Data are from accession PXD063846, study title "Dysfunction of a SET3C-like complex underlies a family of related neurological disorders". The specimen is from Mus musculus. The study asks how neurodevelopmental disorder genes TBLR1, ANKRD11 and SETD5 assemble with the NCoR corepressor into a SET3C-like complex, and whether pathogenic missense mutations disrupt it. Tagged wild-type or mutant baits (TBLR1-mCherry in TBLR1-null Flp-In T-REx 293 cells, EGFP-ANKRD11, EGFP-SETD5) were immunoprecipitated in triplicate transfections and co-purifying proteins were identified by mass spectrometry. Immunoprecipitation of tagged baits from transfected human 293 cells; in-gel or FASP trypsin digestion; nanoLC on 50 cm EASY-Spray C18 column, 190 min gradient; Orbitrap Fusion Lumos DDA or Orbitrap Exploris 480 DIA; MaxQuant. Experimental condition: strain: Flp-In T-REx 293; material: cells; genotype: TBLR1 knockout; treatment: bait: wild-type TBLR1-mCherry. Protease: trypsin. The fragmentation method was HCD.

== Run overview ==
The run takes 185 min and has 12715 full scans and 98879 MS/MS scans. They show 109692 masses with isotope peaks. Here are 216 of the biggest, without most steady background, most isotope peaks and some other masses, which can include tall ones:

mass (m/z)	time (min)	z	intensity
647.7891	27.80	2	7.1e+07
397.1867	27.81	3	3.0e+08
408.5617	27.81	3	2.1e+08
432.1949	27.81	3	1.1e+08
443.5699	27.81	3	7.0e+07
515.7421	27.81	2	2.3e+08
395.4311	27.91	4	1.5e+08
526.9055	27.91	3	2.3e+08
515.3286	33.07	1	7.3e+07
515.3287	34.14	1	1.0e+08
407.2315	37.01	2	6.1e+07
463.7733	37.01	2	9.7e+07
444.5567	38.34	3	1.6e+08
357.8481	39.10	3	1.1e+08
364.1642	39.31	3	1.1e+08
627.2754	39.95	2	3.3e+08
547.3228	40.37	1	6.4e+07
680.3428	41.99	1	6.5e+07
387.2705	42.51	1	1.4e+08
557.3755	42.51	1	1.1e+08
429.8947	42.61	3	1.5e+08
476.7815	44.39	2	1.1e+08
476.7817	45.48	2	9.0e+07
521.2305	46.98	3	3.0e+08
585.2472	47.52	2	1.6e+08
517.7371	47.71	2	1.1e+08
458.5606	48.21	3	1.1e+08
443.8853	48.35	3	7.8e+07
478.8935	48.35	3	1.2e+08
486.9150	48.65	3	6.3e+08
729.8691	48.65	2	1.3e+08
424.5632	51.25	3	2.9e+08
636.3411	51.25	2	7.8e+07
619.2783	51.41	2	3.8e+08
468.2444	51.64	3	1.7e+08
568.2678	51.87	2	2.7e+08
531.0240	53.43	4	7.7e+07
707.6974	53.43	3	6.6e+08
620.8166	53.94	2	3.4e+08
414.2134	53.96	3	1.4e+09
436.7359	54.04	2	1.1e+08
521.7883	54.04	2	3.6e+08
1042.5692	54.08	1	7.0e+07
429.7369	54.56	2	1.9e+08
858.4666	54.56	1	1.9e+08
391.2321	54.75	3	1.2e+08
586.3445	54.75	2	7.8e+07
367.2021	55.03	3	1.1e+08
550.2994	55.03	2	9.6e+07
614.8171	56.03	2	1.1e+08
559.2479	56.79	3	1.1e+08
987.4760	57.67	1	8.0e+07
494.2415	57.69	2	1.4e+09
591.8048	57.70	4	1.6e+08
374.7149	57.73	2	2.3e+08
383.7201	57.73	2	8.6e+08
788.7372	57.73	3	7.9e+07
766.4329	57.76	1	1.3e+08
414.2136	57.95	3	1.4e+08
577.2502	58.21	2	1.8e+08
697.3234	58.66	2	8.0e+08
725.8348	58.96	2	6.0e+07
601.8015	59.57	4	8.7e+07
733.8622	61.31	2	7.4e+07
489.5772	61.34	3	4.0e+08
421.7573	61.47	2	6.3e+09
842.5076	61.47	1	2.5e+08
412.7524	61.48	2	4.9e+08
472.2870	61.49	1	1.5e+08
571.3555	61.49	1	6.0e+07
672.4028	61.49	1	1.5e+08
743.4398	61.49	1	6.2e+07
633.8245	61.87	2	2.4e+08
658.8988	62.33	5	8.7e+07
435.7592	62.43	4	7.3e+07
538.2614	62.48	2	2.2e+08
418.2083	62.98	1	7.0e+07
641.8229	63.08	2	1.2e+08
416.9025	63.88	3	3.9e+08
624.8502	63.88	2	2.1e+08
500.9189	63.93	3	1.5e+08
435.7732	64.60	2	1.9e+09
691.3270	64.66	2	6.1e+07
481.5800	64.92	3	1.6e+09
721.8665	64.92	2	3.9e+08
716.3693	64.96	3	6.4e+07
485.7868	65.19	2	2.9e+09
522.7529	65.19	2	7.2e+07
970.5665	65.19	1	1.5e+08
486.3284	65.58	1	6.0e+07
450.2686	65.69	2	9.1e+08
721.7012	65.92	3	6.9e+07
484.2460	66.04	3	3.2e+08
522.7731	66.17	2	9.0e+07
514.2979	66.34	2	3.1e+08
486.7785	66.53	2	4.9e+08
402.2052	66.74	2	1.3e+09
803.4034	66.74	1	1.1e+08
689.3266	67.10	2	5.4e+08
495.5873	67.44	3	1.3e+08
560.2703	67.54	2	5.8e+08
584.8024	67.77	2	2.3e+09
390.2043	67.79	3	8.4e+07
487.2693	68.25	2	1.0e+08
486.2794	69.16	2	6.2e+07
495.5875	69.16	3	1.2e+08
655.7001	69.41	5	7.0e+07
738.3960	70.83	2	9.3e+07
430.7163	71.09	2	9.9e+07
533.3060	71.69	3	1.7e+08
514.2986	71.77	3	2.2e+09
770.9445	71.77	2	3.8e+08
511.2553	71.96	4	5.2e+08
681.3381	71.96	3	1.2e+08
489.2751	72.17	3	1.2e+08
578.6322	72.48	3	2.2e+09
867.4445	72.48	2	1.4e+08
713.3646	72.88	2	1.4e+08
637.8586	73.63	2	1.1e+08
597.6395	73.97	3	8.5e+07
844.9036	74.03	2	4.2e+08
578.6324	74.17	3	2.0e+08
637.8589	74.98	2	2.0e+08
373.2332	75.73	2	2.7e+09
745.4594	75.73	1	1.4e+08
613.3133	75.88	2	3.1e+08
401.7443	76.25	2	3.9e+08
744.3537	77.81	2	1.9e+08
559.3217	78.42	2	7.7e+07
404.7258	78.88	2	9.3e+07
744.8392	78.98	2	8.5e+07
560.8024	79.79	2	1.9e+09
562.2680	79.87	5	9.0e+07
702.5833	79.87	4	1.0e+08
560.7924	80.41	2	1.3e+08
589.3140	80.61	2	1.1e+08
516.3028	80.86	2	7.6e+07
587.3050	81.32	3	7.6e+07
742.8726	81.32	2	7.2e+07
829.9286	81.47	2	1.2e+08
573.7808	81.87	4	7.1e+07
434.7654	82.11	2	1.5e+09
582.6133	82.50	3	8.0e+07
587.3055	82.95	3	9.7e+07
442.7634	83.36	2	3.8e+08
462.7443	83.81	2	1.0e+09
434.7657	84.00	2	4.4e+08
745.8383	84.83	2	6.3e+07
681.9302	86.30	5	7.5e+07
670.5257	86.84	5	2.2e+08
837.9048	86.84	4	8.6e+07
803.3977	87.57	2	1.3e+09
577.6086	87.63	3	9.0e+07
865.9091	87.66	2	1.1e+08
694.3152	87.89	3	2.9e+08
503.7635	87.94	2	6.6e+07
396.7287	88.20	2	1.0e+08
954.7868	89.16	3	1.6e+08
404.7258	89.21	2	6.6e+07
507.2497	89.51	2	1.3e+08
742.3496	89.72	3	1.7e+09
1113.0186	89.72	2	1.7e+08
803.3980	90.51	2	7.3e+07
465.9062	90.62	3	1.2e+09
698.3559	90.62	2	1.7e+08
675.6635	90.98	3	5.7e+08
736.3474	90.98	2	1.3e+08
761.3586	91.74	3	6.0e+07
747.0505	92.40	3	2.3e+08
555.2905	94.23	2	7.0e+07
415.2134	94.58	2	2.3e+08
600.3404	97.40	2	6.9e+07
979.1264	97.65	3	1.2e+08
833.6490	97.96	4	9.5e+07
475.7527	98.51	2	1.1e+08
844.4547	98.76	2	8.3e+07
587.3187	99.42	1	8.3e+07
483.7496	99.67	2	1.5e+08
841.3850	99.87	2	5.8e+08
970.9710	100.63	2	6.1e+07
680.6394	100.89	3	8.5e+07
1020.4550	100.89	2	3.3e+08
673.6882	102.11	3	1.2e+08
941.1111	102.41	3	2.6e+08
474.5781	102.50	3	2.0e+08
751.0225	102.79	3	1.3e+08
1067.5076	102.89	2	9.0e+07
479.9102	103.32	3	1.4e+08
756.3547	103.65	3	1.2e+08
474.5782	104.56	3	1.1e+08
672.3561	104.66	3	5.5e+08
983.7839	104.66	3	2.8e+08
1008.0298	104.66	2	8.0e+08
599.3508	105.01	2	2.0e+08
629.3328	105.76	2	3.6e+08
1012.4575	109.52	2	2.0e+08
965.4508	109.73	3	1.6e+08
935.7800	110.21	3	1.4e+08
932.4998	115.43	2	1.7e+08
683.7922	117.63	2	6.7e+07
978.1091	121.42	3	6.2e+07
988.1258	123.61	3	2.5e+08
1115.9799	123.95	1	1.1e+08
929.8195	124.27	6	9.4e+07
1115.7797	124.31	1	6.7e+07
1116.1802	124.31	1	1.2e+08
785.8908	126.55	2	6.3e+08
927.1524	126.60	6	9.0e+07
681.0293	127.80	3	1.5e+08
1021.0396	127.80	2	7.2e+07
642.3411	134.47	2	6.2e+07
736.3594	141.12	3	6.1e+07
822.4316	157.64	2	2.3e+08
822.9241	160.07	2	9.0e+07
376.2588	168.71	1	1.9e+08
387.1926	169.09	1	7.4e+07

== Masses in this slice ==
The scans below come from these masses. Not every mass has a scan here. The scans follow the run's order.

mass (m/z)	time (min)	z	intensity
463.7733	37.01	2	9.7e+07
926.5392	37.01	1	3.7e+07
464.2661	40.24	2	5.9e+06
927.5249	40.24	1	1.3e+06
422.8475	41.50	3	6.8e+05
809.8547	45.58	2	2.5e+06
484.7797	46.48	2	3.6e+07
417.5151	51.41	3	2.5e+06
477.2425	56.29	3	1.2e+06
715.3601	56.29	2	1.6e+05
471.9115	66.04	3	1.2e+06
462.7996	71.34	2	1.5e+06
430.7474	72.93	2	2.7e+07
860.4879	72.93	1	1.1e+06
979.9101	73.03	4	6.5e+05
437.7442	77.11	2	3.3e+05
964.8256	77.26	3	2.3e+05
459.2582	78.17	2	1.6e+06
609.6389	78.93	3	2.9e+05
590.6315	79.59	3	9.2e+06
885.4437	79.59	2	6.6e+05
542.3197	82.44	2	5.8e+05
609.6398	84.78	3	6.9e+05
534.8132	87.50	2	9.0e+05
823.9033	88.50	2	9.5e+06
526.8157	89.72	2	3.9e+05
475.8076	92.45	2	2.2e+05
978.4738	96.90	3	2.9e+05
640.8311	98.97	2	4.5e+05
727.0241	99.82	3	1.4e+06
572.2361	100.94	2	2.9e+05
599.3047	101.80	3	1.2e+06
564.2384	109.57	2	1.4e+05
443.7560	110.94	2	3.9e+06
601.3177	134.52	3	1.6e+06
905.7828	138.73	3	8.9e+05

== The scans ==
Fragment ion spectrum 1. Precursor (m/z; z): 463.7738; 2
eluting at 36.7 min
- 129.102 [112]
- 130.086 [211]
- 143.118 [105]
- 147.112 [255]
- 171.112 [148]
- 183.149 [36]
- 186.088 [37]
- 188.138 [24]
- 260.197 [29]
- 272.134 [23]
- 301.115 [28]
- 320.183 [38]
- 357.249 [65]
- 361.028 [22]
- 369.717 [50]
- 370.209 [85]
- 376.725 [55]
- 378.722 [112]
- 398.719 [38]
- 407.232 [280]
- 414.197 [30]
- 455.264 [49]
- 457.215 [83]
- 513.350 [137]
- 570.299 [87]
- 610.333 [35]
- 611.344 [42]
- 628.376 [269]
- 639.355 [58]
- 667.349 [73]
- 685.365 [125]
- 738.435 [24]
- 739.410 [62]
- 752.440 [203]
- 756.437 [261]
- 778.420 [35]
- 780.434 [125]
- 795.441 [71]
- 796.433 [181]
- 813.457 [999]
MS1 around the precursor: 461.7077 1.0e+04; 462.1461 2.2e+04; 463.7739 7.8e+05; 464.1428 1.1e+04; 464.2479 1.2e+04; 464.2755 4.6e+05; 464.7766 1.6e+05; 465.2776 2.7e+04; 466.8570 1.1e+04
What each peak is: y1 +K 147.11, y2 +I 260.20, y3 +P 357.25, y4 +R 513.35, y5 +D 628.38, y6 +Q 756.44, y6^2+ 378.72, y7 +G 813.46, y7^2+ 407.23, b2 +LG 171.11, b4 +QD 414.20, b5 +R 570.30, b6 +P 667.35, b7 +I 780.43, y1-H2O 129.10, y1-NH3 130.09, y5-NH3 611.34, y6-NH3 739.41, y6-H2O^2+ 369.72, y6-NH3^2+ 370.21, y7-H2O 795.44, y7-NH3 796.43, y7-NH3^2+ 398.72, a2 143.12, a6 639.36, a7 752.44, parent-NH3^2+ 455.26, int. GQ 186.09, int. DR 272.13, int. GQD 301.12, int. GQDR 457.22
Peptide call: LGQDRPIK
Confidence: 0.99

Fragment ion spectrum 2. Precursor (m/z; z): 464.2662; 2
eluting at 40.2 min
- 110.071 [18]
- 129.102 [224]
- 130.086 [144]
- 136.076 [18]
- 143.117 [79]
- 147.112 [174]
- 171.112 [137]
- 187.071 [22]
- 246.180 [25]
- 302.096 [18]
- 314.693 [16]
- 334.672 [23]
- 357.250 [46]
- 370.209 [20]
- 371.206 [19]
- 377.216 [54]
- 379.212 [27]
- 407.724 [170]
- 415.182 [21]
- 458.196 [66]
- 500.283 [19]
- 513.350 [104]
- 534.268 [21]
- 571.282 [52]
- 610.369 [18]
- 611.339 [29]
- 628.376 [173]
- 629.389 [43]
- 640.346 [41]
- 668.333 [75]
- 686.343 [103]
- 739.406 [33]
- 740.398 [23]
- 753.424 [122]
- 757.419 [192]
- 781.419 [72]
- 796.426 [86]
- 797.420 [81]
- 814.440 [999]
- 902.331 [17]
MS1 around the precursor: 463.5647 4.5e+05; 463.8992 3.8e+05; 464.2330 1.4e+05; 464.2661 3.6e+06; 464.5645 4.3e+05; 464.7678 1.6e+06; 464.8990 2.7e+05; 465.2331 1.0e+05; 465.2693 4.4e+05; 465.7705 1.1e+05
Compared with scan 1, this peptide measures about 0.98 Da heavier. Recurring here: scan 1's b2, y1, y3, y4 and y5. Moved by the same mass: that scan's b4 to 415.18, b5 to 571.28, b6 to 668.33, b7 to 781.42, y6 to 757.42.
What each peak is: y1 +K 147.11, y3 +PI 357.25, y4 +R 513.35, y5 +D 628.38, y5^2+ 314.69, y6 +Q(deam) 757.42, y6^2+ 379.21, y7 +G 814.44, y7^2+ 407.72, b2 +LG 171.11, b4 +Q(deam)D 415.18, b5 +R 571.28, b6 +P 668.33, b6^2+ 334.67, b7 +I 781.42, y1-H2O 129.10, y1-NH3 130.09, y5-H2O 610.37, y6-H2O 739.41, y6-NH3 740.40, y6-H2O^2+ 370.21, y7-H2O 796.43, y7-NH3 797.42, a2 143.12, a7 753.42, int. GQ(deam) 187.07, int. GQ(deam)D 302.10, int. GQ(deam)DR 458.20
Peptide call: LGQ(deam)DRPIK
Confidence: 0.99

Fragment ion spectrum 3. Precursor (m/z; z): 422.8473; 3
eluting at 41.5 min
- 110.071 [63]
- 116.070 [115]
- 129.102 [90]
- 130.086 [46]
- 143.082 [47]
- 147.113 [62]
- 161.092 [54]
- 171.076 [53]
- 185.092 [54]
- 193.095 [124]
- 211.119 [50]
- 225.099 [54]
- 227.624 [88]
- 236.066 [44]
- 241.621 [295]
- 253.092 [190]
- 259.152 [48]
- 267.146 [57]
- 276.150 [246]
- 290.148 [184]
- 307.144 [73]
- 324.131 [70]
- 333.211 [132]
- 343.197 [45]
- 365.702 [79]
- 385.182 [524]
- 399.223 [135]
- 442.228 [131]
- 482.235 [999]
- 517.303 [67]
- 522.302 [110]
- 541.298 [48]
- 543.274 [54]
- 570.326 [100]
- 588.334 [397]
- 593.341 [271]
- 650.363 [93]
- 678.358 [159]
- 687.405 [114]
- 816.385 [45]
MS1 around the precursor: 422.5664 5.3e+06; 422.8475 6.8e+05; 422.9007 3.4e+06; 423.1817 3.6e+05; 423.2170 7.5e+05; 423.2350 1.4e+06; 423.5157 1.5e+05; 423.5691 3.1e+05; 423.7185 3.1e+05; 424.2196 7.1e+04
What each peak is: y1 +K 147.11, y2 +C(cam) 307.14, y4 +HV 543.27, y6 +C(cam)I 816.39, y1-H2O 129.10, y1-NH3 130.09, b2-H2O 171.08, a2 161.09, imm H 110.07
Peptide call: STDM(ox)C(cam)IHVC(cam)K
Confidence: 0.80
Competing matches: another sequence or form [0.20]

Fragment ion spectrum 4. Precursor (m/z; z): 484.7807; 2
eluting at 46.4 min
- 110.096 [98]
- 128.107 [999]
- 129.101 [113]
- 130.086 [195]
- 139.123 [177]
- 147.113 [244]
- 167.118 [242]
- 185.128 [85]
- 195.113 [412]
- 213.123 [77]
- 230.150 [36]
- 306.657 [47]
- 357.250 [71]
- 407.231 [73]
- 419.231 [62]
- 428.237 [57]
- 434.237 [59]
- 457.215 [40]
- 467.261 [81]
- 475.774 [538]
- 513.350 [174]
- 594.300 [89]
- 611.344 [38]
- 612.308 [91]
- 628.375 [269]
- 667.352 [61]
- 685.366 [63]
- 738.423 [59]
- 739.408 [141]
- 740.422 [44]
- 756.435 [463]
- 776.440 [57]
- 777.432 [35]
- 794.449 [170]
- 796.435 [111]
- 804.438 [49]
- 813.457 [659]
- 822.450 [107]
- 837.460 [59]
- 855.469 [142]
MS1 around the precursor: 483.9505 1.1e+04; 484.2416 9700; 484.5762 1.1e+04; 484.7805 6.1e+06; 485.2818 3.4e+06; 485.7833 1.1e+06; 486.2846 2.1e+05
Against scan 1, this peptide measures about 42.01 Da heavier. Recurring here: that scan's y1, y3, y4, y5, y6, y7 and y7^2+. Moved by the same mass: scan 1's b2 to 213.12, b5 to 612.31, b7 to 822.45.
What each peak is: y1 +K 147.11, y3 +PI 357.25, y4 +R 513.35, y5 +D 628.38, y6 +Q 756.44, y7 +G 813.46, y7^2+ 407.23, b2 +(ac)-LG 213.12, b5 +QDR 612.31, b5^2+ 306.66, b7 +PI 822.45, y1-H2O 129.10, y1-NH3 130.09, y5-NH3 611.34, y6-H2O 738.42, y6-NH3 739.41, y7-NH3 796.44, b2-H2O 195.11, b5-H2O 594.30, b7-H2O 804.44, a1 128.11, a2 185.13, a7 794.45, parent-H2O^2+ 475.77, int. GQDR 457.22
Peptide call: (ac)-LGQDRPIK
Confidence: 0.75
Competing matches: another sequence or form [0.25]

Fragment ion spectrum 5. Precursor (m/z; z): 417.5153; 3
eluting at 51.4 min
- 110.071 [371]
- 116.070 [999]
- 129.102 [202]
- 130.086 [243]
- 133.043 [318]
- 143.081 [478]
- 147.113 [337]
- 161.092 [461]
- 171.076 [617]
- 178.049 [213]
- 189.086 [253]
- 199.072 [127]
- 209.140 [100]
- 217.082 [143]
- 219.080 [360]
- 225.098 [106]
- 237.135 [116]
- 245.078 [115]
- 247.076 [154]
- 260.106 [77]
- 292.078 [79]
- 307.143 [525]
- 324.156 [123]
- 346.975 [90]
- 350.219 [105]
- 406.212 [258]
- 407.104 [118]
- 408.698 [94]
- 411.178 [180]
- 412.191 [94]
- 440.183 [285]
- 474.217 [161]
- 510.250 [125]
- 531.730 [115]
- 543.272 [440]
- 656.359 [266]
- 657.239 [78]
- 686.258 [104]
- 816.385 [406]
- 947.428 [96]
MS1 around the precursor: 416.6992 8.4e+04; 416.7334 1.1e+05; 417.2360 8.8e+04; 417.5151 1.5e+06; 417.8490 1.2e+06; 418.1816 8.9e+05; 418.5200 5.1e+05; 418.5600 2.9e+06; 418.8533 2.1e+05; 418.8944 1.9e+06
What each peak is: y1 +K 147.11, y2 +C(cam) 307.14, y3 +V 406.21, y4 +H 543.27, y5 +I 656.36, y6 +C(cam) 816.39, y6^2+ 408.70, y7 +M 947.43, y7^2+ 474.22, y8^2+ +D 531.73, b2 +ST 189.09, y1-H2O 129.10, y1-NH3 130.09, b2-H2O 171.08, a2 161.09, int. TD-H2O 199.07, int. HV-CO 209.14, int. TD 217.08, int. DM-CO 219.08, int. HV 237.14, int. DM 247.08, int. VC(cam) 260.11, int. MC(cam) 292.08, int. IHV 350.22, int. DMC(cam) 407.10, int. C(cam)IH 411.18, int. C(cam)IHV 510.25, imm H 110.07, imm C(cam) 133.04
Peptide call: STDMC(cam)IHVC(cam)K
Confidence: 0.99

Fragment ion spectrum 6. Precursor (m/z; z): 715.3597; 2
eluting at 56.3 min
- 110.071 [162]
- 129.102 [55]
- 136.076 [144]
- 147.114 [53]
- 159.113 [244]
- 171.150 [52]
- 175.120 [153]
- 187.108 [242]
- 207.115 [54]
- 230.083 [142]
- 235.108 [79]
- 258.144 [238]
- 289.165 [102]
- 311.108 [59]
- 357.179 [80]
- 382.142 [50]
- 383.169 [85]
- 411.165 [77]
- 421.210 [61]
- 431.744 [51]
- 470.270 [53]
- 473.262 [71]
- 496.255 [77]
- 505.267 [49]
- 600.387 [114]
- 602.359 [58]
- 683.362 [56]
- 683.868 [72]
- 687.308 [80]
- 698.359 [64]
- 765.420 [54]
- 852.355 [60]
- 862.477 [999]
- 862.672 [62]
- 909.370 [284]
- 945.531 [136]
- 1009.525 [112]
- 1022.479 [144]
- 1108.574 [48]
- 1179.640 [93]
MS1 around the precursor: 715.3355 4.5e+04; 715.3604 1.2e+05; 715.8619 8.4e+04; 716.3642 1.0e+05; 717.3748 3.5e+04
What each peak is: y1 +R 175.12, y5 602.36, y6 +Y 765.42, y7 +P 862.48, y7^2+ 431.74, y8 +M(ox) 1009.53, y8^2+ 505.27, b2 +SV 187.11, b3 +A 258.14, b4 +Y 421.21, y8-CH4SO^2+ 473.26, y8-H2O^2+ 496.26, y9-CH4SO 1108.57, a2 159.11, parent-CH4SO^2+ 683.36, int. AY-CO 207.12, int. AY 235.11, int. YM(ox) 311.11, int. AYM(ox) 382.14, imm Y 136.08, parent-CH4SO^2+ M+1 683.87
Peptide call: SVAYM(ox)PYAEVKR
Confidence: 0.99

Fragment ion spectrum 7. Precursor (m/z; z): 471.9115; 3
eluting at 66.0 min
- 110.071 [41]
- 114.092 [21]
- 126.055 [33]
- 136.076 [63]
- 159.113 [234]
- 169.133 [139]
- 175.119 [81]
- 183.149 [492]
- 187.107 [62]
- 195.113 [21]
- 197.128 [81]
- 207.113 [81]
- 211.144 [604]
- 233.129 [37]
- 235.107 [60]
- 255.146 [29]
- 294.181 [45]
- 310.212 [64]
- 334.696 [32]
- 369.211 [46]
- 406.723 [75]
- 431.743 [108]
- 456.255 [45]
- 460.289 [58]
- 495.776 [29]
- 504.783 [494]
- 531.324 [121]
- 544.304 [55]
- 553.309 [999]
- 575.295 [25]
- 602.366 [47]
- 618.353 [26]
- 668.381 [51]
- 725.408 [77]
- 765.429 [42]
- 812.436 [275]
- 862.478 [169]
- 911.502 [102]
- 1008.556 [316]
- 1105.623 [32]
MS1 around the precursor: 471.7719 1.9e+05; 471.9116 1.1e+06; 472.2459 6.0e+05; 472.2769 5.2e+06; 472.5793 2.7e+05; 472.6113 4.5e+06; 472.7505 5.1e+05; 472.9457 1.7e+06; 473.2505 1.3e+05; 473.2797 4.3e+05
Compared with scan 6, this peptide measures about 15.99 Da lighter. The peaks in common include that scan's b2, y1, y5, y6, y7 and y7^2+.
What each peak is: y1 +R 175.12, y4 +EVK 531.32, y5 +A 602.37, y6 +Y 765.43, y7 +P 862.48, y7^2+ 431.74, b2 +SV 187.11, a2 159.11, imm Y 136.08
Peptide call: SVAYMPYAEVKR
Confidence: 0.99

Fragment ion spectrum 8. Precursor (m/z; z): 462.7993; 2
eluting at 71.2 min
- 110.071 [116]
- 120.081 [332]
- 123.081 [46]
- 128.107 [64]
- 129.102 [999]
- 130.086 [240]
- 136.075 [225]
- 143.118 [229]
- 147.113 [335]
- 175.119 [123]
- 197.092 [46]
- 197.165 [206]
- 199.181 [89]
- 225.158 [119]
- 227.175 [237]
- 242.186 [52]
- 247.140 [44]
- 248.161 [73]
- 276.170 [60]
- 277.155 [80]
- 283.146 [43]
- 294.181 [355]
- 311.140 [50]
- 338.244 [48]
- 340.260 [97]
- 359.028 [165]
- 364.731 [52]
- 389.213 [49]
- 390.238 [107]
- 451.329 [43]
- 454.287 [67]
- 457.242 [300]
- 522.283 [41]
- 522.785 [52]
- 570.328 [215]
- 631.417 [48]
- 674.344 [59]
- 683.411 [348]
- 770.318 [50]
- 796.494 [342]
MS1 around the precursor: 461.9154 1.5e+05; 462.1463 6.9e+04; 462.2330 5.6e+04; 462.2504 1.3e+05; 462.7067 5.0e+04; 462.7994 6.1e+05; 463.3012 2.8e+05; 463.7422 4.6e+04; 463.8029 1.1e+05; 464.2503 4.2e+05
What each peak is: y1 +K 147.11, y2 +F 294.18, y3 +Y 457.24, y4 +L 570.33, y5 +I 683.41, y6 +L 796.49, b2 +KL 242.19, b5 +ILY 631.42, y1-H2O 129.10, y1-NH3 130.09, y2-H2O 276.17, y2-NH3 277.16, y6-NH3^2+ 390.24, b2-NH3 225.16, b3-NH3 338.24, b4-NH3 451.33, parent-NH3^2+ 454.29, int. LI-CO 199.18, int. LI 227.18, int. YF-CO 283.15, int. YF 311.14, int. LIL 340.26, imm F 120.08, imm Y 136.08
Peptide call: KLILYFK
Confidence: 0.99

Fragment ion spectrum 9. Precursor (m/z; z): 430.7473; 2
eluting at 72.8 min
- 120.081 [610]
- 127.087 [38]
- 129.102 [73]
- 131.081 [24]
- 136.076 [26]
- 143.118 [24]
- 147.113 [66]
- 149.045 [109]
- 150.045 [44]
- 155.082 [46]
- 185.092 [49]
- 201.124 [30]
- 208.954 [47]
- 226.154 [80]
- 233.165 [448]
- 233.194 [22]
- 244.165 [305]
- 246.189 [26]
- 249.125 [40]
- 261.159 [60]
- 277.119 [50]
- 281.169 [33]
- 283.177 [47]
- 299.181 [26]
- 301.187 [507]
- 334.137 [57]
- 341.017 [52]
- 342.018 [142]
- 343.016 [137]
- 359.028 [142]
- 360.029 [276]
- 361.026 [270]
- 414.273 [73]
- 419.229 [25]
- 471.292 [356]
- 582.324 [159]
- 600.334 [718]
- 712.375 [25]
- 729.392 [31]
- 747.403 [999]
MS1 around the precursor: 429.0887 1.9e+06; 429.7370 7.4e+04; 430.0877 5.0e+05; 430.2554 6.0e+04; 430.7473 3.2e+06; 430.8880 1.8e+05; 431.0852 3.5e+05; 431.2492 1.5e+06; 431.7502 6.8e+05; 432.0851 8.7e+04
What each peak is: y1 +K 147.11, y2 +P 244.17, y3 +G 301.19, y4 +L 414.27, y5 +G 471.29, y6 +E 600.33, y7 +F 747.40, b2 +IF 261.16, y1-H2O 129.10, y2-H2O 226.15, y3-H2O 283.18, y6-H2O 582.32, y7-H2O 729.39, a2 233.17, int. GP-CO 127.09, int. GP 155.08, int. FE-CO 249.13, int. FE 277.12, int. FEG 334.14, imm F 120.08
Peptide call: IFEGLGPK
Confidence: 0.99

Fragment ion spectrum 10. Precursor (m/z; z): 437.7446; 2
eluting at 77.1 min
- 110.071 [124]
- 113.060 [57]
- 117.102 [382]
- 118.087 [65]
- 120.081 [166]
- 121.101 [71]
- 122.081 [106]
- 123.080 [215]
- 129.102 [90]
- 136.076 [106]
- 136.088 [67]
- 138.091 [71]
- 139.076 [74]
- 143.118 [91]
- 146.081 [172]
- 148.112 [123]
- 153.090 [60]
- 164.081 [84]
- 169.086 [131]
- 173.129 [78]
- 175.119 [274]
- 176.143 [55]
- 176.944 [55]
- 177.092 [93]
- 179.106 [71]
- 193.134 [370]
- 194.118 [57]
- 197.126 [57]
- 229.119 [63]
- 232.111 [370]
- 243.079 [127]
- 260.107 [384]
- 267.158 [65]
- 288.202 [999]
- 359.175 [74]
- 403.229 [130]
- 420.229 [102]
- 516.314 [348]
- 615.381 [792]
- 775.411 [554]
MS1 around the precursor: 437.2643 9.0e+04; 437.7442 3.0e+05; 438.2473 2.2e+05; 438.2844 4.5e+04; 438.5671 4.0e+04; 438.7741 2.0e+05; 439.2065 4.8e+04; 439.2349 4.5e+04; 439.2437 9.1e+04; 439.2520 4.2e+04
What each peak is: y1 +R 175.12, y2 +L 288.20, y3 +D 403.23, y4 +L 516.31, y5 +V 615.38, y6 +C(cam) 775.41, b2 +VC(cam) 260.11, b3 +V 359.18, a2 232.11, int. LD 229.12
Peptide call: VC(cam)VLDLR
Confidence: 0.99

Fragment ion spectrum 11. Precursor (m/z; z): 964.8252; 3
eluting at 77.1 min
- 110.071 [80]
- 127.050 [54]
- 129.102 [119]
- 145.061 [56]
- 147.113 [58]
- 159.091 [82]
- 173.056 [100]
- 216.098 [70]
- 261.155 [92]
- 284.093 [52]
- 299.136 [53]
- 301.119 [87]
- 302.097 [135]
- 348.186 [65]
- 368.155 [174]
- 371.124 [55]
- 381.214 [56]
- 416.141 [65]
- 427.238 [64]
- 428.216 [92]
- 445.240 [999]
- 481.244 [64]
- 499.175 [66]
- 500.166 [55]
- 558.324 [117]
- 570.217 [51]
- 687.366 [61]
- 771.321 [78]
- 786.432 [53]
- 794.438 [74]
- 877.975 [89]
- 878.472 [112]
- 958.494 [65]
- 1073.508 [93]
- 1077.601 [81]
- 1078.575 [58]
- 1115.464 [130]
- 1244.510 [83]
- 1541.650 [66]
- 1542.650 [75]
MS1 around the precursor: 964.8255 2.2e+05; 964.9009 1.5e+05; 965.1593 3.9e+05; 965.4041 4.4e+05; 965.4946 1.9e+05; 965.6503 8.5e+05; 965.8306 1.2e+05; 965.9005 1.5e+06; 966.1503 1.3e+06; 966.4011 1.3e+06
What each peak is: y1 +K 147.11, y7 794.44, y10 +PVS 1077.60, y16^2+ 877.98, b3 +(pyro)-QQQ 368.16, b4 +L 481.24, y1-H2O 129.10, y16^2+ M+1 878.47
Peptide call: (pyro)-QQQLEEEAAKPPEPEKPVSPPPVEQK
Confidence: 0.60
Competing matches: another sequence or form [0.40]

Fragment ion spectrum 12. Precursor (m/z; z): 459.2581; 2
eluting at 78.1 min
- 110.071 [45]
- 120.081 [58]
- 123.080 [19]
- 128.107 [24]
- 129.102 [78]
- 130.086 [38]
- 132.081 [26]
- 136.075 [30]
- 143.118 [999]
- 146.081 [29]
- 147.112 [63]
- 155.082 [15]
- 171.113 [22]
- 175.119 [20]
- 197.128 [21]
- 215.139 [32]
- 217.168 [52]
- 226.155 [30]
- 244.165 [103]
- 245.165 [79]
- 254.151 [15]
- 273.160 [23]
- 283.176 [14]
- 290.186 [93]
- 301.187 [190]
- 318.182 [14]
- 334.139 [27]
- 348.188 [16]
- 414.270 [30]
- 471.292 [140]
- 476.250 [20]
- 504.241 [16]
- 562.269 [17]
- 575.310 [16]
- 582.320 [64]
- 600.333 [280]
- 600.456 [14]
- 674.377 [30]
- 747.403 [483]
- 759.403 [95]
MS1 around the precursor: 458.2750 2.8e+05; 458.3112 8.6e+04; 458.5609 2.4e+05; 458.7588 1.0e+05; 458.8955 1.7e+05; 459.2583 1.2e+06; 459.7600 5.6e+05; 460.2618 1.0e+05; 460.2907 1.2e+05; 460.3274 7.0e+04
Relative to scan 9, this peptide measures about 57.02 Da heavier. Recurring here: that scan's y1, y2, y3, y4, y5, y6 and y7. Moved by the same mass: scan 9's b2 to 318.18.
What each peak is: y1 +K 147.11, y2 +P 244.17, y3 +G 301.19, y4 +L 414.27, y5 +G 471.29, y6 +E 600.33, y7 +F 747.40, b1 +(cam)-I 171.11, b2 +F 318.18, b4 +EG 504.24, y1-H2O 129.10, y1-NH3 130.09, y2-H2O 226.16, y3-H2O 283.18, y6-H2O 582.32, a1 143.12, a2 290.19, a4 476.25, int. GP 155.08, int. FEG 334.14, imm F 120.08
Peptide call: (cam)-IFEGLGPK
Confidence: 0.85
Competing matches: another sequence or form [0.15]

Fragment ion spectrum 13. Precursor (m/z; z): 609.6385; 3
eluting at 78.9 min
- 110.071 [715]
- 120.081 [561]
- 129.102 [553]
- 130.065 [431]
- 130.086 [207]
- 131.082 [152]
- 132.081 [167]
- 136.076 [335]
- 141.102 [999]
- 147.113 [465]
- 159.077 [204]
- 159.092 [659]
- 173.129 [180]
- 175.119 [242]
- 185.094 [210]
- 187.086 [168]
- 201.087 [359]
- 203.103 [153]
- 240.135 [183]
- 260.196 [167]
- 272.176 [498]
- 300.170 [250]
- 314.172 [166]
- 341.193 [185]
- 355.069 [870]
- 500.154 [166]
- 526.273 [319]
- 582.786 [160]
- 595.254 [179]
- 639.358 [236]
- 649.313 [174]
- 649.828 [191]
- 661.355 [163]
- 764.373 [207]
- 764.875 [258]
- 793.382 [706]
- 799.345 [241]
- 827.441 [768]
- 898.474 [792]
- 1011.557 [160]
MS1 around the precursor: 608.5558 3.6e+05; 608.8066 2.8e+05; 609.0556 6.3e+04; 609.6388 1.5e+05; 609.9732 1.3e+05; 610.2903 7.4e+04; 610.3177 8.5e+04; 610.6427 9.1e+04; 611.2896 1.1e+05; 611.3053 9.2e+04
What each peak is: y1 +K 147.11, y2 +H(cam) 341.19, y4 +GQ 526.27, y5 +L 639.36, y7 +ST 827.44, y8 +A 898.47, y9 +L 1011.56, y14^2+ 764.37, b2 +IW 300.17, y1-H2O 129.10, y1-NH3 130.09, a2 272.18, imm H 110.07, imm W 159.09, y14^2+ M+1 764.88
Peptide call: IWTEDGNLASTLGQH(cam)K
Confidence: 0.90

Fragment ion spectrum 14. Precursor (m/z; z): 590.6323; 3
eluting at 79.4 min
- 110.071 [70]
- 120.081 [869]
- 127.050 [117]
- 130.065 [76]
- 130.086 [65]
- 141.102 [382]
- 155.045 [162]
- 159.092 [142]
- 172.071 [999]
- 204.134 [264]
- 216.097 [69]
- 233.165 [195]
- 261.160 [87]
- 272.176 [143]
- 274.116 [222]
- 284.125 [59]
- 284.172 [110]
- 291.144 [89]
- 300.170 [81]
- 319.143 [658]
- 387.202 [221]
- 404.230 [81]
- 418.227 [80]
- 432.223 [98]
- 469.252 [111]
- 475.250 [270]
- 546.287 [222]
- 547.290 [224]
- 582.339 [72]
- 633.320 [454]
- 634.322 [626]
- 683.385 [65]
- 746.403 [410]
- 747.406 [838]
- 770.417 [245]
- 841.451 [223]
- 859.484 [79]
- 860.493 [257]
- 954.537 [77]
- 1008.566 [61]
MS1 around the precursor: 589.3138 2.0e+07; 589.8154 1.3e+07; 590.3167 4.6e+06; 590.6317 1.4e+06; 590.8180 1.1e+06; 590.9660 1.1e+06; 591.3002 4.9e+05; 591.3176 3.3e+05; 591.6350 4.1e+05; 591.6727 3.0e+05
Compared with scan 13, this peptide measures about 57.02 Da lighter. Shared peaks include scan 13's b2. Shifted by that mass: scan 13's y2 to 284.17, y4 to 469.25, y5 to 582.34, y7 to 770.42, y8 to 841.45.
What each peak is: y2 +HK 284.17, y4 +GQ 469.25, y5 +L 582.34, y6 +T 683.39, y7 +S 770.42, y8 +A 841.45, y9 +L 954.54, b2 +IW 300.17, y1-NH3 130.09, a2 272.18, imm H 110.07, imm W 159.09
Peptide call: IWTEDGNLASTLGQHK
Confidence: 0.90

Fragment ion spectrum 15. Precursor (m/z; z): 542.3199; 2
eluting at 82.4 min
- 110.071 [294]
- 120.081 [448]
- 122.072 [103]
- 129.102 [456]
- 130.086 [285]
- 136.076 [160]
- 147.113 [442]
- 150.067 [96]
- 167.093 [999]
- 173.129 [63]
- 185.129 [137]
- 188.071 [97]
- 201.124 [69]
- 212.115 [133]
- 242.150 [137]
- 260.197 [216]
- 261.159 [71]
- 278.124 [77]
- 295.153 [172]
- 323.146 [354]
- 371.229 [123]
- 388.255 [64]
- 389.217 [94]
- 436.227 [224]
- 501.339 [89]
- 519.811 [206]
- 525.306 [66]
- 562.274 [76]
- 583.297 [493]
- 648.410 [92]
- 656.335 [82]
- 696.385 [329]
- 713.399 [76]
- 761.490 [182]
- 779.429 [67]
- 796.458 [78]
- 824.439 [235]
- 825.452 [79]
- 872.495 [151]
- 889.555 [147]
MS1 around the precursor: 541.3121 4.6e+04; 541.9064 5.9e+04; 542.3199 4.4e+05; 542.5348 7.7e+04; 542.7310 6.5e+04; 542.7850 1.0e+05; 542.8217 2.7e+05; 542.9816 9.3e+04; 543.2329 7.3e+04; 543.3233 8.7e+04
What each peak is: y1 +K 147.11, y2 +L 260.20, y3 +Q 388.26, y4 +L 501.34, y5 +F 648.41, y6 +L 761.49, y7 +Q 889.56, b2 +(cam)-HQ 323.15, b3 +L 436.23, b4 +F 583.30, b5 +L 696.39, b6 +Q 824.44, y1-H2O 129.10, y1-NH3 130.09, y3-NH3 371.23, a1 167.09, a2 295.15, int. QL 242.15, int. LF 261.16, int. QLF 389.22, imm H 110.07, imm F 120.08
Peptide call: (cam)-HQLFLQLK
Confidence: 0.80
Competing matches: H(cam)QLFLQLK [0.10]

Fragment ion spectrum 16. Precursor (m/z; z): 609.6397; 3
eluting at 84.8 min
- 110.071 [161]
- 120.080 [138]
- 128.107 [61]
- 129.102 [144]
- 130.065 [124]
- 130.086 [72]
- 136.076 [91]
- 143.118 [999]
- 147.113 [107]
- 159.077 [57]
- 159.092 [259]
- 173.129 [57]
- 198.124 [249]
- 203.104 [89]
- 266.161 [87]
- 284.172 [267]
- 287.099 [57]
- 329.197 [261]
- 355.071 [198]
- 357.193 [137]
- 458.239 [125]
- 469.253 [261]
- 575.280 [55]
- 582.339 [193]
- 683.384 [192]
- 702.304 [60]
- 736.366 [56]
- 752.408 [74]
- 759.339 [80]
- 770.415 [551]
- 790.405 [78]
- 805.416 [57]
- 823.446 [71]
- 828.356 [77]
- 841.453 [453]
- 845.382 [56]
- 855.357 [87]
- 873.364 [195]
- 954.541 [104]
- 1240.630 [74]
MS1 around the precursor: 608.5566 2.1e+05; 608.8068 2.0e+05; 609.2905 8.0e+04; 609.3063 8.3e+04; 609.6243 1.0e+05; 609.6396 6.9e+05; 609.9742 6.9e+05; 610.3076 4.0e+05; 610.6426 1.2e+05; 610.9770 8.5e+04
Against scan 14, this peptide measures about 57.02 Da heavier. The peaks in common include scan 14's y2, y4, y5, y6, y7, y8 and y9. Moved by the same mass: that scan's b2 to 357.19.
What each peak is: y1 +K 147.11, y2 +H 284.17, y4 +GQ 469.25, y5 +L 582.34, y6 +T 683.38, y7 +S 770.42, y8 +A 841.45, y9 +L 954.54, y12 +DGN 1240.63, b2 +(cam)-IW 357.19, b3 +T 458.24, b5 +ED 702.30, b6 +G 759.34, b7 +N 873.36, y1-H2O 129.10, y1-NH3 130.09, y2-H2O 266.16, y7-H2O 752.41, y8-H2O 823.45, b7-H2O 855.36, a1 143.12, a2 329.20, a7 845.38, int. AS 159.08, int. DGN 287.10, imm H 110.07, imm W 159.09
Peptide call: (cam)-IWTEDGNLASTLGQHK
Confidence: 0.75
Competing matches: another sequence or form [0.25]

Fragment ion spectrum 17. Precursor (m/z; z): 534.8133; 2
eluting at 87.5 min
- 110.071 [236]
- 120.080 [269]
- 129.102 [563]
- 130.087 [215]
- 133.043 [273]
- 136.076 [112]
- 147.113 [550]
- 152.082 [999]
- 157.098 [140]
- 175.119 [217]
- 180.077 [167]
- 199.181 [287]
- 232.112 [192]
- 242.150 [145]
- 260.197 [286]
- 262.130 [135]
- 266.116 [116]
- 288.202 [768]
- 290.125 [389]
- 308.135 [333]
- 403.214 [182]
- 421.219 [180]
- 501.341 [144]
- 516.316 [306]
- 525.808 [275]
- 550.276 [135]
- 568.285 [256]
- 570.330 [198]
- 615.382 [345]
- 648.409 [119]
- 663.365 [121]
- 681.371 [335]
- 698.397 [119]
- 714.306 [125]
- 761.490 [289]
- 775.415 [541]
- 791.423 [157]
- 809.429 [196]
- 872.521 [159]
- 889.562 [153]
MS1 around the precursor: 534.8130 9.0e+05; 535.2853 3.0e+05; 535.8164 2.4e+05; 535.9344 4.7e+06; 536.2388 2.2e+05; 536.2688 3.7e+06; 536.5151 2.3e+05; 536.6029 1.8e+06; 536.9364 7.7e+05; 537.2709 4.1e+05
What each peak is: y1 +K 147.11, y2 +L 260.20, y4 +LQ 501.34, y5 +F 648.41, y6 +L 761.49, b1 +(ac)-H 180.08, b2 +Q 308.14, b3 +L 421.22, b4 +F 568.29, b5 +L 681.37, b6 +Q 809.43, y1-H2O 129.10, y1-NH3 130.09, y7-NH3 872.52, b2-H2O 290.13, b4-H2O 550.28, b5-H2O 663.37, b6-H2O 791.42, a1 152.08, parent-H2O^2+ 525.81, int. QL 242.15, imm H 110.07, imm F 120.08
Peptide call: (ac)-HQLFLQLK
Confidence: 0.90

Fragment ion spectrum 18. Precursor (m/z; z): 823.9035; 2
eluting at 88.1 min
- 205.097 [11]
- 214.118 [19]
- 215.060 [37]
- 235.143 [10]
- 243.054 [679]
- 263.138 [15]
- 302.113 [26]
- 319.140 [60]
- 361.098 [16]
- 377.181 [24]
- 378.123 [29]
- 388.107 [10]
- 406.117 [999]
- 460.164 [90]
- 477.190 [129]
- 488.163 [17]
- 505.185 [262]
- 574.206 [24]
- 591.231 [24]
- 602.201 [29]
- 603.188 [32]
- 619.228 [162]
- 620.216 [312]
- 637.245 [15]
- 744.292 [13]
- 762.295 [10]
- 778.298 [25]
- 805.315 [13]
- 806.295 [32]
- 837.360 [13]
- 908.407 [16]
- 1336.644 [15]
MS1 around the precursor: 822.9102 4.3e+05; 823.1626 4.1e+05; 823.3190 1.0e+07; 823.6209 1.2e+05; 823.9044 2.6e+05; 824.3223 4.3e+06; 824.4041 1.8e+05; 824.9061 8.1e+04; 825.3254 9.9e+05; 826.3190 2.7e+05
What each peak is: y9 837.36, y10 +A 908.41, y14 1336.64
Peptide call: NPVSDLLASGSGDSTAR
Confidence: 0.60
Competing matches: another sequence or form [0.40]

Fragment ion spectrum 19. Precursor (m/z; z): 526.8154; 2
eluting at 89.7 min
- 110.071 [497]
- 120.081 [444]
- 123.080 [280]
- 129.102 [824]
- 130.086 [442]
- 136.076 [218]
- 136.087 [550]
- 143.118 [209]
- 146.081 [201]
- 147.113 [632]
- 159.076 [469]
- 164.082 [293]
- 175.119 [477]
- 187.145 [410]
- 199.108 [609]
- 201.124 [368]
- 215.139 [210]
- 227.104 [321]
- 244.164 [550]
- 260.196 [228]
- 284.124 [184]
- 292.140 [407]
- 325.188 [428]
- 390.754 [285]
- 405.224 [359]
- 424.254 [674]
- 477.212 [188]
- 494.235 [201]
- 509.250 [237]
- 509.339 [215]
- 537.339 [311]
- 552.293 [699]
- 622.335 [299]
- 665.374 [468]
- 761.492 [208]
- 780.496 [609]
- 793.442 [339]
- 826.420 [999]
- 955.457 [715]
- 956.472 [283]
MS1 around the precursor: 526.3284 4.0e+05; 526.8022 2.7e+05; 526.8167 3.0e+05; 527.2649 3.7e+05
Relative to scan 17, this peptide measures about 16.00 Da lighter. The peaks in common include scan 17's y1, y2 and y6. Moved by the same mass: that scan's b1 to 164.08, b2 to 292.14, b3 to 405.22, b4 to 552.29, b5 to 665.37.
What each peak is: y1 +K 147.11, y2 +L 260.20, y6 761.49, b1 +(+26)-H 164.08, b2 +Q 292.14, b3 +L 405.22, b4 +F 552.29, b5 +L 665.37, b6 +Q 793.44, y1-H2O 129.10, y1-NH3 130.09, a1 136.09, imm H 110.07, imm F 120.08
Peptide call: (+26)-HQLFLQLK
Confidence: 0.85
Competing matches: another sequence or form [0.15]

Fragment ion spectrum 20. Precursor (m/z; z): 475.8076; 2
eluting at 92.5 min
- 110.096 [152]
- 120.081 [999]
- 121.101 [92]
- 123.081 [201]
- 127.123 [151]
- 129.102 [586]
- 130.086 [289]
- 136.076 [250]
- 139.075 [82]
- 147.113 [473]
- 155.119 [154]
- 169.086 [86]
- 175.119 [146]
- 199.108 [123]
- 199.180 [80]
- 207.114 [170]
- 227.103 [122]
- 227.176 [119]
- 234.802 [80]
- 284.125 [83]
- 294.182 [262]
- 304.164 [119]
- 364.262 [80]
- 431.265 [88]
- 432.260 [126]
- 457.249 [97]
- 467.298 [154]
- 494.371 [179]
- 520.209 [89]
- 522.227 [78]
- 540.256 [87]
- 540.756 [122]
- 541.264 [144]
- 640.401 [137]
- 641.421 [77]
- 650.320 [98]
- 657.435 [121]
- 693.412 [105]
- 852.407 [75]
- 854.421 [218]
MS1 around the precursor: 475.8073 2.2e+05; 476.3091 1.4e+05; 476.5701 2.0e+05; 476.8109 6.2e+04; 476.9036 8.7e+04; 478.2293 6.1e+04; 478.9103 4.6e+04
Compared with scan 8, the neutral mass is about 26.02 Da heavier. The peaks in common include scan 8's y1, y2 and y3. Shifted by that mass: that scan's b5 to 657.44.
What each peak is: y1 +K 147.11, y2 +F 294.18, y3 +Y 457.25, b1 +(+26)-K 155.12, b4 +LIL 494.37, b5 +Y 657.44, y1-H2O 129.10, y1-NH3 130.09, b3-NH3 364.26, b5-NH3 640.40, a1 127.12, parent-NH3^2+ 467.30, int. LI-CO 199.18, int. LI 227.18, imm F 120.08, imm Y 136.08
Peptide call: (+26)-KLILYFK
Confidence: 0.85
Competing matches: another sequence or form [0.15]

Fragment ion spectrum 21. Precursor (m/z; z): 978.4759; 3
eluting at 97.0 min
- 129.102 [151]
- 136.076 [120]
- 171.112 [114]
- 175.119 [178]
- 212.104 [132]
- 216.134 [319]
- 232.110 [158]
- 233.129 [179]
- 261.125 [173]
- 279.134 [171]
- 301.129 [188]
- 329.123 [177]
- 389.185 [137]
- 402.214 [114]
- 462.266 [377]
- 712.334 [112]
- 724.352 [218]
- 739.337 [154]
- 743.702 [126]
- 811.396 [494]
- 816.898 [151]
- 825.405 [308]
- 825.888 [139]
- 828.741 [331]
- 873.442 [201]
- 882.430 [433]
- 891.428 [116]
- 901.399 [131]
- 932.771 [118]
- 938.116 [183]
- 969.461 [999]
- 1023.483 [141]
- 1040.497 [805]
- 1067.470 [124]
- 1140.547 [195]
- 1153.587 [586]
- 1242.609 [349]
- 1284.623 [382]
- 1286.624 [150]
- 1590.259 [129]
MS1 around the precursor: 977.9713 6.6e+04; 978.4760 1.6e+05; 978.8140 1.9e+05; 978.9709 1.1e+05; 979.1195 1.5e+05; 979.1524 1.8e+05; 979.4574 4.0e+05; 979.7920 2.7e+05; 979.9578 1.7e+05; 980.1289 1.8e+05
What each peak is: y1 +R 175.12, y4 +STV 462.27, y8 882.43, y9 +S 969.46, y10 +A 1040.50, y11 +L 1153.59, y12 +M 1284.62, b3 +KWS 402.21, b11 1140.55, b16^2+ 825.41, y10-NH3 1023.48, b16-NH3^2+ 816.90, int. NP 212.10
Peptide call: KWSPTGPGTNNPNANLMLASASFDSTVR
Confidence: 0.90

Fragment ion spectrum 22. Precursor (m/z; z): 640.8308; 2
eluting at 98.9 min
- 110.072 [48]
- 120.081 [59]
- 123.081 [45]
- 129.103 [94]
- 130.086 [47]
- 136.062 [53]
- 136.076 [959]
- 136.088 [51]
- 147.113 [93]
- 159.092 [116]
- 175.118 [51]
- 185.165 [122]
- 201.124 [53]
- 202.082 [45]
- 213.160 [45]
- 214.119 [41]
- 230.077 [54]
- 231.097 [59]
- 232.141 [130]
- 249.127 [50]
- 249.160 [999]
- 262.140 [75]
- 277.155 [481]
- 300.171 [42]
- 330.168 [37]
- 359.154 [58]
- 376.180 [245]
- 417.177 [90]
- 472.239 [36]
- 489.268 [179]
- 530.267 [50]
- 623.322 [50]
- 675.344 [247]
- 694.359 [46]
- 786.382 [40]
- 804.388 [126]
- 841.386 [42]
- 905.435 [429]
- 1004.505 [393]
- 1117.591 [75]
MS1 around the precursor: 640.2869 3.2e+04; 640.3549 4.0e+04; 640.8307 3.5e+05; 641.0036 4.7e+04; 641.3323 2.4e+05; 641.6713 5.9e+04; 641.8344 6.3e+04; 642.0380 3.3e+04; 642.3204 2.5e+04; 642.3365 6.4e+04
What each peak is: y1 +K 147.11, y2 +D 262.14, y3 +N 376.18, y4 +L 489.27, y5 +W 675.34, y6 +E 804.39, y7 +T 905.44, y8 +V 1004.51, y9 +L 1117.59, b2 +YL 277.16, y1-H2O 129.10, y1-NH3 130.09, y3-NH3 359.15, y4-NH3 472.24, y6-H2O 786.38, a2 249.16, int. LV-CO 185.17, int. VT 201.12, int. ND-CO 202.08, int. LV 213.16, int. ND 230.08, int. TE 231.10, int. WL 300.17, int. VTE 330.17, int. TEW 417.18, imm Y 136.08, imm W 159.09
Peptide call: YLVTEWLNDK
Confidence: 0.99

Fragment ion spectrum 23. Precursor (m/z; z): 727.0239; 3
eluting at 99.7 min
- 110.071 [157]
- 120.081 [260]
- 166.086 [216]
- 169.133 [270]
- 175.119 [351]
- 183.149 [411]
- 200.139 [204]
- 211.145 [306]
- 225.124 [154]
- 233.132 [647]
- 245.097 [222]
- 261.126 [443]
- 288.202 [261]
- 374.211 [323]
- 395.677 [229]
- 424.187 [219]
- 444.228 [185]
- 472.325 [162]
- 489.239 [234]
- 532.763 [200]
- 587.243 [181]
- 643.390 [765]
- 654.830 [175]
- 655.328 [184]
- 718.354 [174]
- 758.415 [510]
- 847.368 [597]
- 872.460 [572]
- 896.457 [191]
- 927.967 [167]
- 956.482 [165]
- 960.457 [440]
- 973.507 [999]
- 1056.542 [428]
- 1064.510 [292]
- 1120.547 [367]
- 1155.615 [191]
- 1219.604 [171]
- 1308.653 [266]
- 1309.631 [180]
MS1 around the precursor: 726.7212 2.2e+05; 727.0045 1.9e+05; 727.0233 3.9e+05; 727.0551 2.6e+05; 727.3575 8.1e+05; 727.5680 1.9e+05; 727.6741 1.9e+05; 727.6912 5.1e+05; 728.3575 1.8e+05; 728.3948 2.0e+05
What each peak is: y1 +R 175.12, y2 +L 288.20, y4 +AI 472.33, y6 +GN 643.39, y7 +D 758.42, y8 +N 872.46, y9 +T 973.51, y10 +M(ox) 1120.55, y11 +V 1219.60, b8 847.37, b9 +I 960.46, y9-NH3 956.48, y10-CH4SO 1056.54, y11-CH4SO 1155.62
Peptide call: M(diox)LLDPMGGIVM(ox)TNDGNAILR
Confidence: 0.45
Competing matches: MLLDPM(diox)GGIVM(ox)TNDGNAILR [0.40]; another sequence or form [0.15]

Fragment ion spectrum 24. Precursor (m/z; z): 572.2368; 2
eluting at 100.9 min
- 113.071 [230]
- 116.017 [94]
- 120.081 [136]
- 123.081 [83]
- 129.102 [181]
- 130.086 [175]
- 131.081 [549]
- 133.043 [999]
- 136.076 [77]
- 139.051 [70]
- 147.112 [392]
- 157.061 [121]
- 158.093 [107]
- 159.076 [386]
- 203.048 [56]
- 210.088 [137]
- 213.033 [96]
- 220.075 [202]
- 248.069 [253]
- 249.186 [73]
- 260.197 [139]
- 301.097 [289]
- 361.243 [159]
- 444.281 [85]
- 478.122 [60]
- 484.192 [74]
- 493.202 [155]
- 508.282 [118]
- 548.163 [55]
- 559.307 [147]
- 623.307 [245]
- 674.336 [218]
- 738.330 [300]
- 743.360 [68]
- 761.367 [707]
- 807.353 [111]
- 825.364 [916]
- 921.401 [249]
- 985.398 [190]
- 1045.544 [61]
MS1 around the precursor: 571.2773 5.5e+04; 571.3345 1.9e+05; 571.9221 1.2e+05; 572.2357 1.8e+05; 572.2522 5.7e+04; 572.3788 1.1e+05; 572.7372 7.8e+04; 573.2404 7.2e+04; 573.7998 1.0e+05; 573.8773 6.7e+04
What each peak is: y1 +K 147.11, y2 +L 260.20, y3 +T 361.24, y4 +M(ox) 508.28, y5 +D 623.31, y6 +D 738.33, y7 +S 825.36, y8 +C(cam) 985.40, y8^2+ 493.20, b2 +AS 159.08, y1-H2O 129.10, y1-NH3 130.09, y4-CH4SO 444.28, y5-CH4SO 559.31, y6-CH4SO 674.34, y7-CH4SO 761.37, y7-H2O 807.35, y8-CH4SO 921.40, y8-H2O^2+ 484.19, b3-H2O 301.10, a2 131.08, int. SC(cam)-CO 220.08, int. SC(cam) 248.07, int. C(cam)SDD 478.12, imm C(cam) 133.04
Peptide call: ASC(cam)SDDM(ox)TLK
Confidence: 0.99

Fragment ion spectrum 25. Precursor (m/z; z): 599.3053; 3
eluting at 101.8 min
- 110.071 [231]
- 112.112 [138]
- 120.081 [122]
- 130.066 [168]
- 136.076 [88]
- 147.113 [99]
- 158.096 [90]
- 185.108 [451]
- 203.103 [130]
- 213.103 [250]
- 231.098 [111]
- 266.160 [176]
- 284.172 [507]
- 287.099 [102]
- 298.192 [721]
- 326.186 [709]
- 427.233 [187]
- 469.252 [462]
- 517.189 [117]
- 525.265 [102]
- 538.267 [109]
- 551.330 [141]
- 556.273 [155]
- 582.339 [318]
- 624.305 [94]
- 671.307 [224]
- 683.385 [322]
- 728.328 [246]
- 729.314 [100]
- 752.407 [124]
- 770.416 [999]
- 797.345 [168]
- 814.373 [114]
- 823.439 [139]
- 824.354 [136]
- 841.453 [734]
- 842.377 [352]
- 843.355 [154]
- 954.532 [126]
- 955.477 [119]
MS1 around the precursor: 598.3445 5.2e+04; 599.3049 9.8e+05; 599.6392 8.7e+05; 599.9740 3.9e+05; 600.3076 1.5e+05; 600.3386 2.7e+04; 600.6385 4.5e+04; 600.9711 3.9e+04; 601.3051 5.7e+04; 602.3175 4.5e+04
Relative to scan 14, the neutral mass is about 26.02 Da heavier. Recurring here: scan 14's y2, y4, y5, y6, y7, y8 and y9. Shifted by that mass: scan 14's b2 to 326.19.
What each peak is: y1 +K 147.11, y2 +H 284.17, y4 +GQ 469.25, y5 +L 582.34, y6 +T 683.39, y7 +S 770.42, y8 +A 841.45, y9 +L 954.53, b2 +(+26)-IW 326.19, b3 +T 427.23, b4 +E 556.27, b5 +D 671.31, b6 +G 728.33, b7 +N 842.38, y2-H2O 266.16, y7-H2O 752.41, y8-H2O 823.44, b4-H2O 538.27, b7-H2O 824.35, a1 112.11, a2 298.19, a7 814.37, int. TE-CO 203.10, int. TE 231.10, int. DGN 287.10, imm H 110.07
Peptide call: (+26)-IWTEDGNLASTLGQHK
Confidence: 0.90

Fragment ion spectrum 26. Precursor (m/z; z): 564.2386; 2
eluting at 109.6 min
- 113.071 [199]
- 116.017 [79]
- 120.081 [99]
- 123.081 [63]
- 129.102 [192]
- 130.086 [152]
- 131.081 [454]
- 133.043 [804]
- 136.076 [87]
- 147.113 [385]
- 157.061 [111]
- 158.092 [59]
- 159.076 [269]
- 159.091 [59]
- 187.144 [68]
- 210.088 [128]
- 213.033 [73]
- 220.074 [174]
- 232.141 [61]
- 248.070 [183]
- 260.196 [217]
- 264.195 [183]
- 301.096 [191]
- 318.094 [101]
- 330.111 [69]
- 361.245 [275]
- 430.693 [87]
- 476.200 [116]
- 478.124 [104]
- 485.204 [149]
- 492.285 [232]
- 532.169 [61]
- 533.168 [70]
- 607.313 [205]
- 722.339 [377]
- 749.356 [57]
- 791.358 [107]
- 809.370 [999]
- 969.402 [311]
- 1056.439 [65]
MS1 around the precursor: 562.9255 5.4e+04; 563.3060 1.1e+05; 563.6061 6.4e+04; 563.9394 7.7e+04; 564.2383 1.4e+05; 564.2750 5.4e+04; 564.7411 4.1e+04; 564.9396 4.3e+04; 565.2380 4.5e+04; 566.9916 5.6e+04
Compared with scan 24, the neutral mass is about 16.00 Da lighter. Recurring here: that scan's b2, y1, y2 and y3. Shifted by that mass: that scan's y4 to 492.29, y5 to 607.31, y6 to 722.34, y7 to 809.37, y8 to 969.40.
What each peak is: y1 +K 147.11, y2 +L 260.20, y3 +T 361.25, y4 +M 492.29, y5 +D 607.31, y6 +D 722.34, y7 +S 809.37, y8 +C(cam) 969.40, y8^2+ 485.20, y9 +S 1056.44, b2 +AS 159.08, y1-H2O 129.10, y1-NH3 130.09, y7-H2O 791.36, y8-H2O^2+ 476.20, b3-H2O 301.10, a2 131.08, int. SC(cam)-CO 220.07, int. SC(cam) 248.07, int. SDD 318.09, int. C(cam)SDD 478.12, imm C(cam) 133.04
Peptide call: ASC(cam)SDDMTLK
Confidence: 0.99

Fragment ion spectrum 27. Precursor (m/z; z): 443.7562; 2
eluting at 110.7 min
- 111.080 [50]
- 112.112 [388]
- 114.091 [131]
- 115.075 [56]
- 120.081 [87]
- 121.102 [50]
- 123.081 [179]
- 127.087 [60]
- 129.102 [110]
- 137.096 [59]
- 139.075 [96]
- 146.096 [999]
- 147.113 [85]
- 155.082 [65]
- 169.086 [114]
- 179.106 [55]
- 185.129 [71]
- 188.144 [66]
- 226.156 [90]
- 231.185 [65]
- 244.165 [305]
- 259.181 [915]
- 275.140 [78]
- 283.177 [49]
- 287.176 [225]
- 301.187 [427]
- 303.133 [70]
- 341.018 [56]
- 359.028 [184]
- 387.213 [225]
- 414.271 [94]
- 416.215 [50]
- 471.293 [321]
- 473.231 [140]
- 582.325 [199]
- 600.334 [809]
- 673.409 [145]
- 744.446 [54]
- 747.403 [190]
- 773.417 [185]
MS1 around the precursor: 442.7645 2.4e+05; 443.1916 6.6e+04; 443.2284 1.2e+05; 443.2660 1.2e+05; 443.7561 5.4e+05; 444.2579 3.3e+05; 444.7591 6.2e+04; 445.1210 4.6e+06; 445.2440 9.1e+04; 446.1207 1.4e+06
Compared with scan 9, this peptide measures about 26.02 Da heavier. Recurring here: that scan's y1, y2, y3, y4, y5, y6 and y7. Shifted by that mass: that scan's b2 to 287.18.
What each peak is: y1 +K 147.11, y2 +P 244.17, y3 +G 301.19, y4 +L 414.27, y5 +G 471.29, y6 +E 600.33, y7 +F 747.40, b2 +(+26)-IF 287.18, b3 +E 416.22, y1-H2O 129.10, y2-H2O 226.16, y3-H2O 283.18, y6-H2O 582.33, a1 112.11, a2 259.18, int. GP-CO 127.09, int. GP 155.08, imm F 120.08
Peptide call: (+26)-IFEGLGPK
Confidence: 0.65
Competing matches: another sequence or form [0.35]

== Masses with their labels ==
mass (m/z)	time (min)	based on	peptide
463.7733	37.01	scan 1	LGQDRPIK
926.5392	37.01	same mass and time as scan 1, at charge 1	LGQDRPIK
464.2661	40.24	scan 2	LGQ(deam)DRPIK
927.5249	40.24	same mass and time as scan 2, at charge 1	LGQ(deam)DRPIK
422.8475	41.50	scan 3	STDM(ox)C(cam)IHVC(cam)K (uncertain)
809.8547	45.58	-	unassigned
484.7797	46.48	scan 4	(ac)-LGQDRPIK (uncertain)
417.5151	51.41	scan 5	STDMC(cam)IHVC(cam)K
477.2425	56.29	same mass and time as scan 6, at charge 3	SVAYM(ox)PYAEVKR
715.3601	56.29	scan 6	SVAYM(ox)PYAEVKR
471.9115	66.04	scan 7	SVAYMPYAEVKR
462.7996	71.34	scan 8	KLILYFK
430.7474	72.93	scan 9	IFEGLGPK
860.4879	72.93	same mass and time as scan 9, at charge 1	IFEGLGPK
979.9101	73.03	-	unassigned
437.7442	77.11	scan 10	VC(cam)VLDLR
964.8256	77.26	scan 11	(pyro)-QQQLEEEAAKPPEPEKPVSPPPVEQK (uncertain)
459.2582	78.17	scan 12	(cam)-IFEGLGPK
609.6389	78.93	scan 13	IWTEDGNLASTLGQH(cam)K
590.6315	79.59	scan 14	IWTEDGNLASTLGQHK
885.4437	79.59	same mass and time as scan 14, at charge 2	IWTEDGNLASTLGQHK
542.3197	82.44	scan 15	(cam)-HQLFLQLK (site uncertain)
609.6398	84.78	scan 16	(cam)-IWTEDGNLASTLGQHK (uncertain)
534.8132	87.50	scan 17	(ac)-HQLFLQLK
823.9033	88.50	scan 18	NPVSDLLASGSGDSTAR (uncertain)
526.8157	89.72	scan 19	(+26)-HQLFLQLK
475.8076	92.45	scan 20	(+26)-KLILYFK
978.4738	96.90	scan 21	KWSPTGPGTNNPNANLMLASASFDSTVR
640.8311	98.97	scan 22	YLVTEWLNDK
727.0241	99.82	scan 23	M(diox)LLDPMGGIVM(ox)TNDGNAILR (site uncertain)
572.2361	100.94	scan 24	ASC(cam)SDDM(ox)TLK
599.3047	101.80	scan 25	(+26)-IWTEDGNLASTLGQHK
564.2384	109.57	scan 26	ASC(cam)SDDMTLK
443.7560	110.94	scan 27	(+26)-IFEGLGPK (uncertain)
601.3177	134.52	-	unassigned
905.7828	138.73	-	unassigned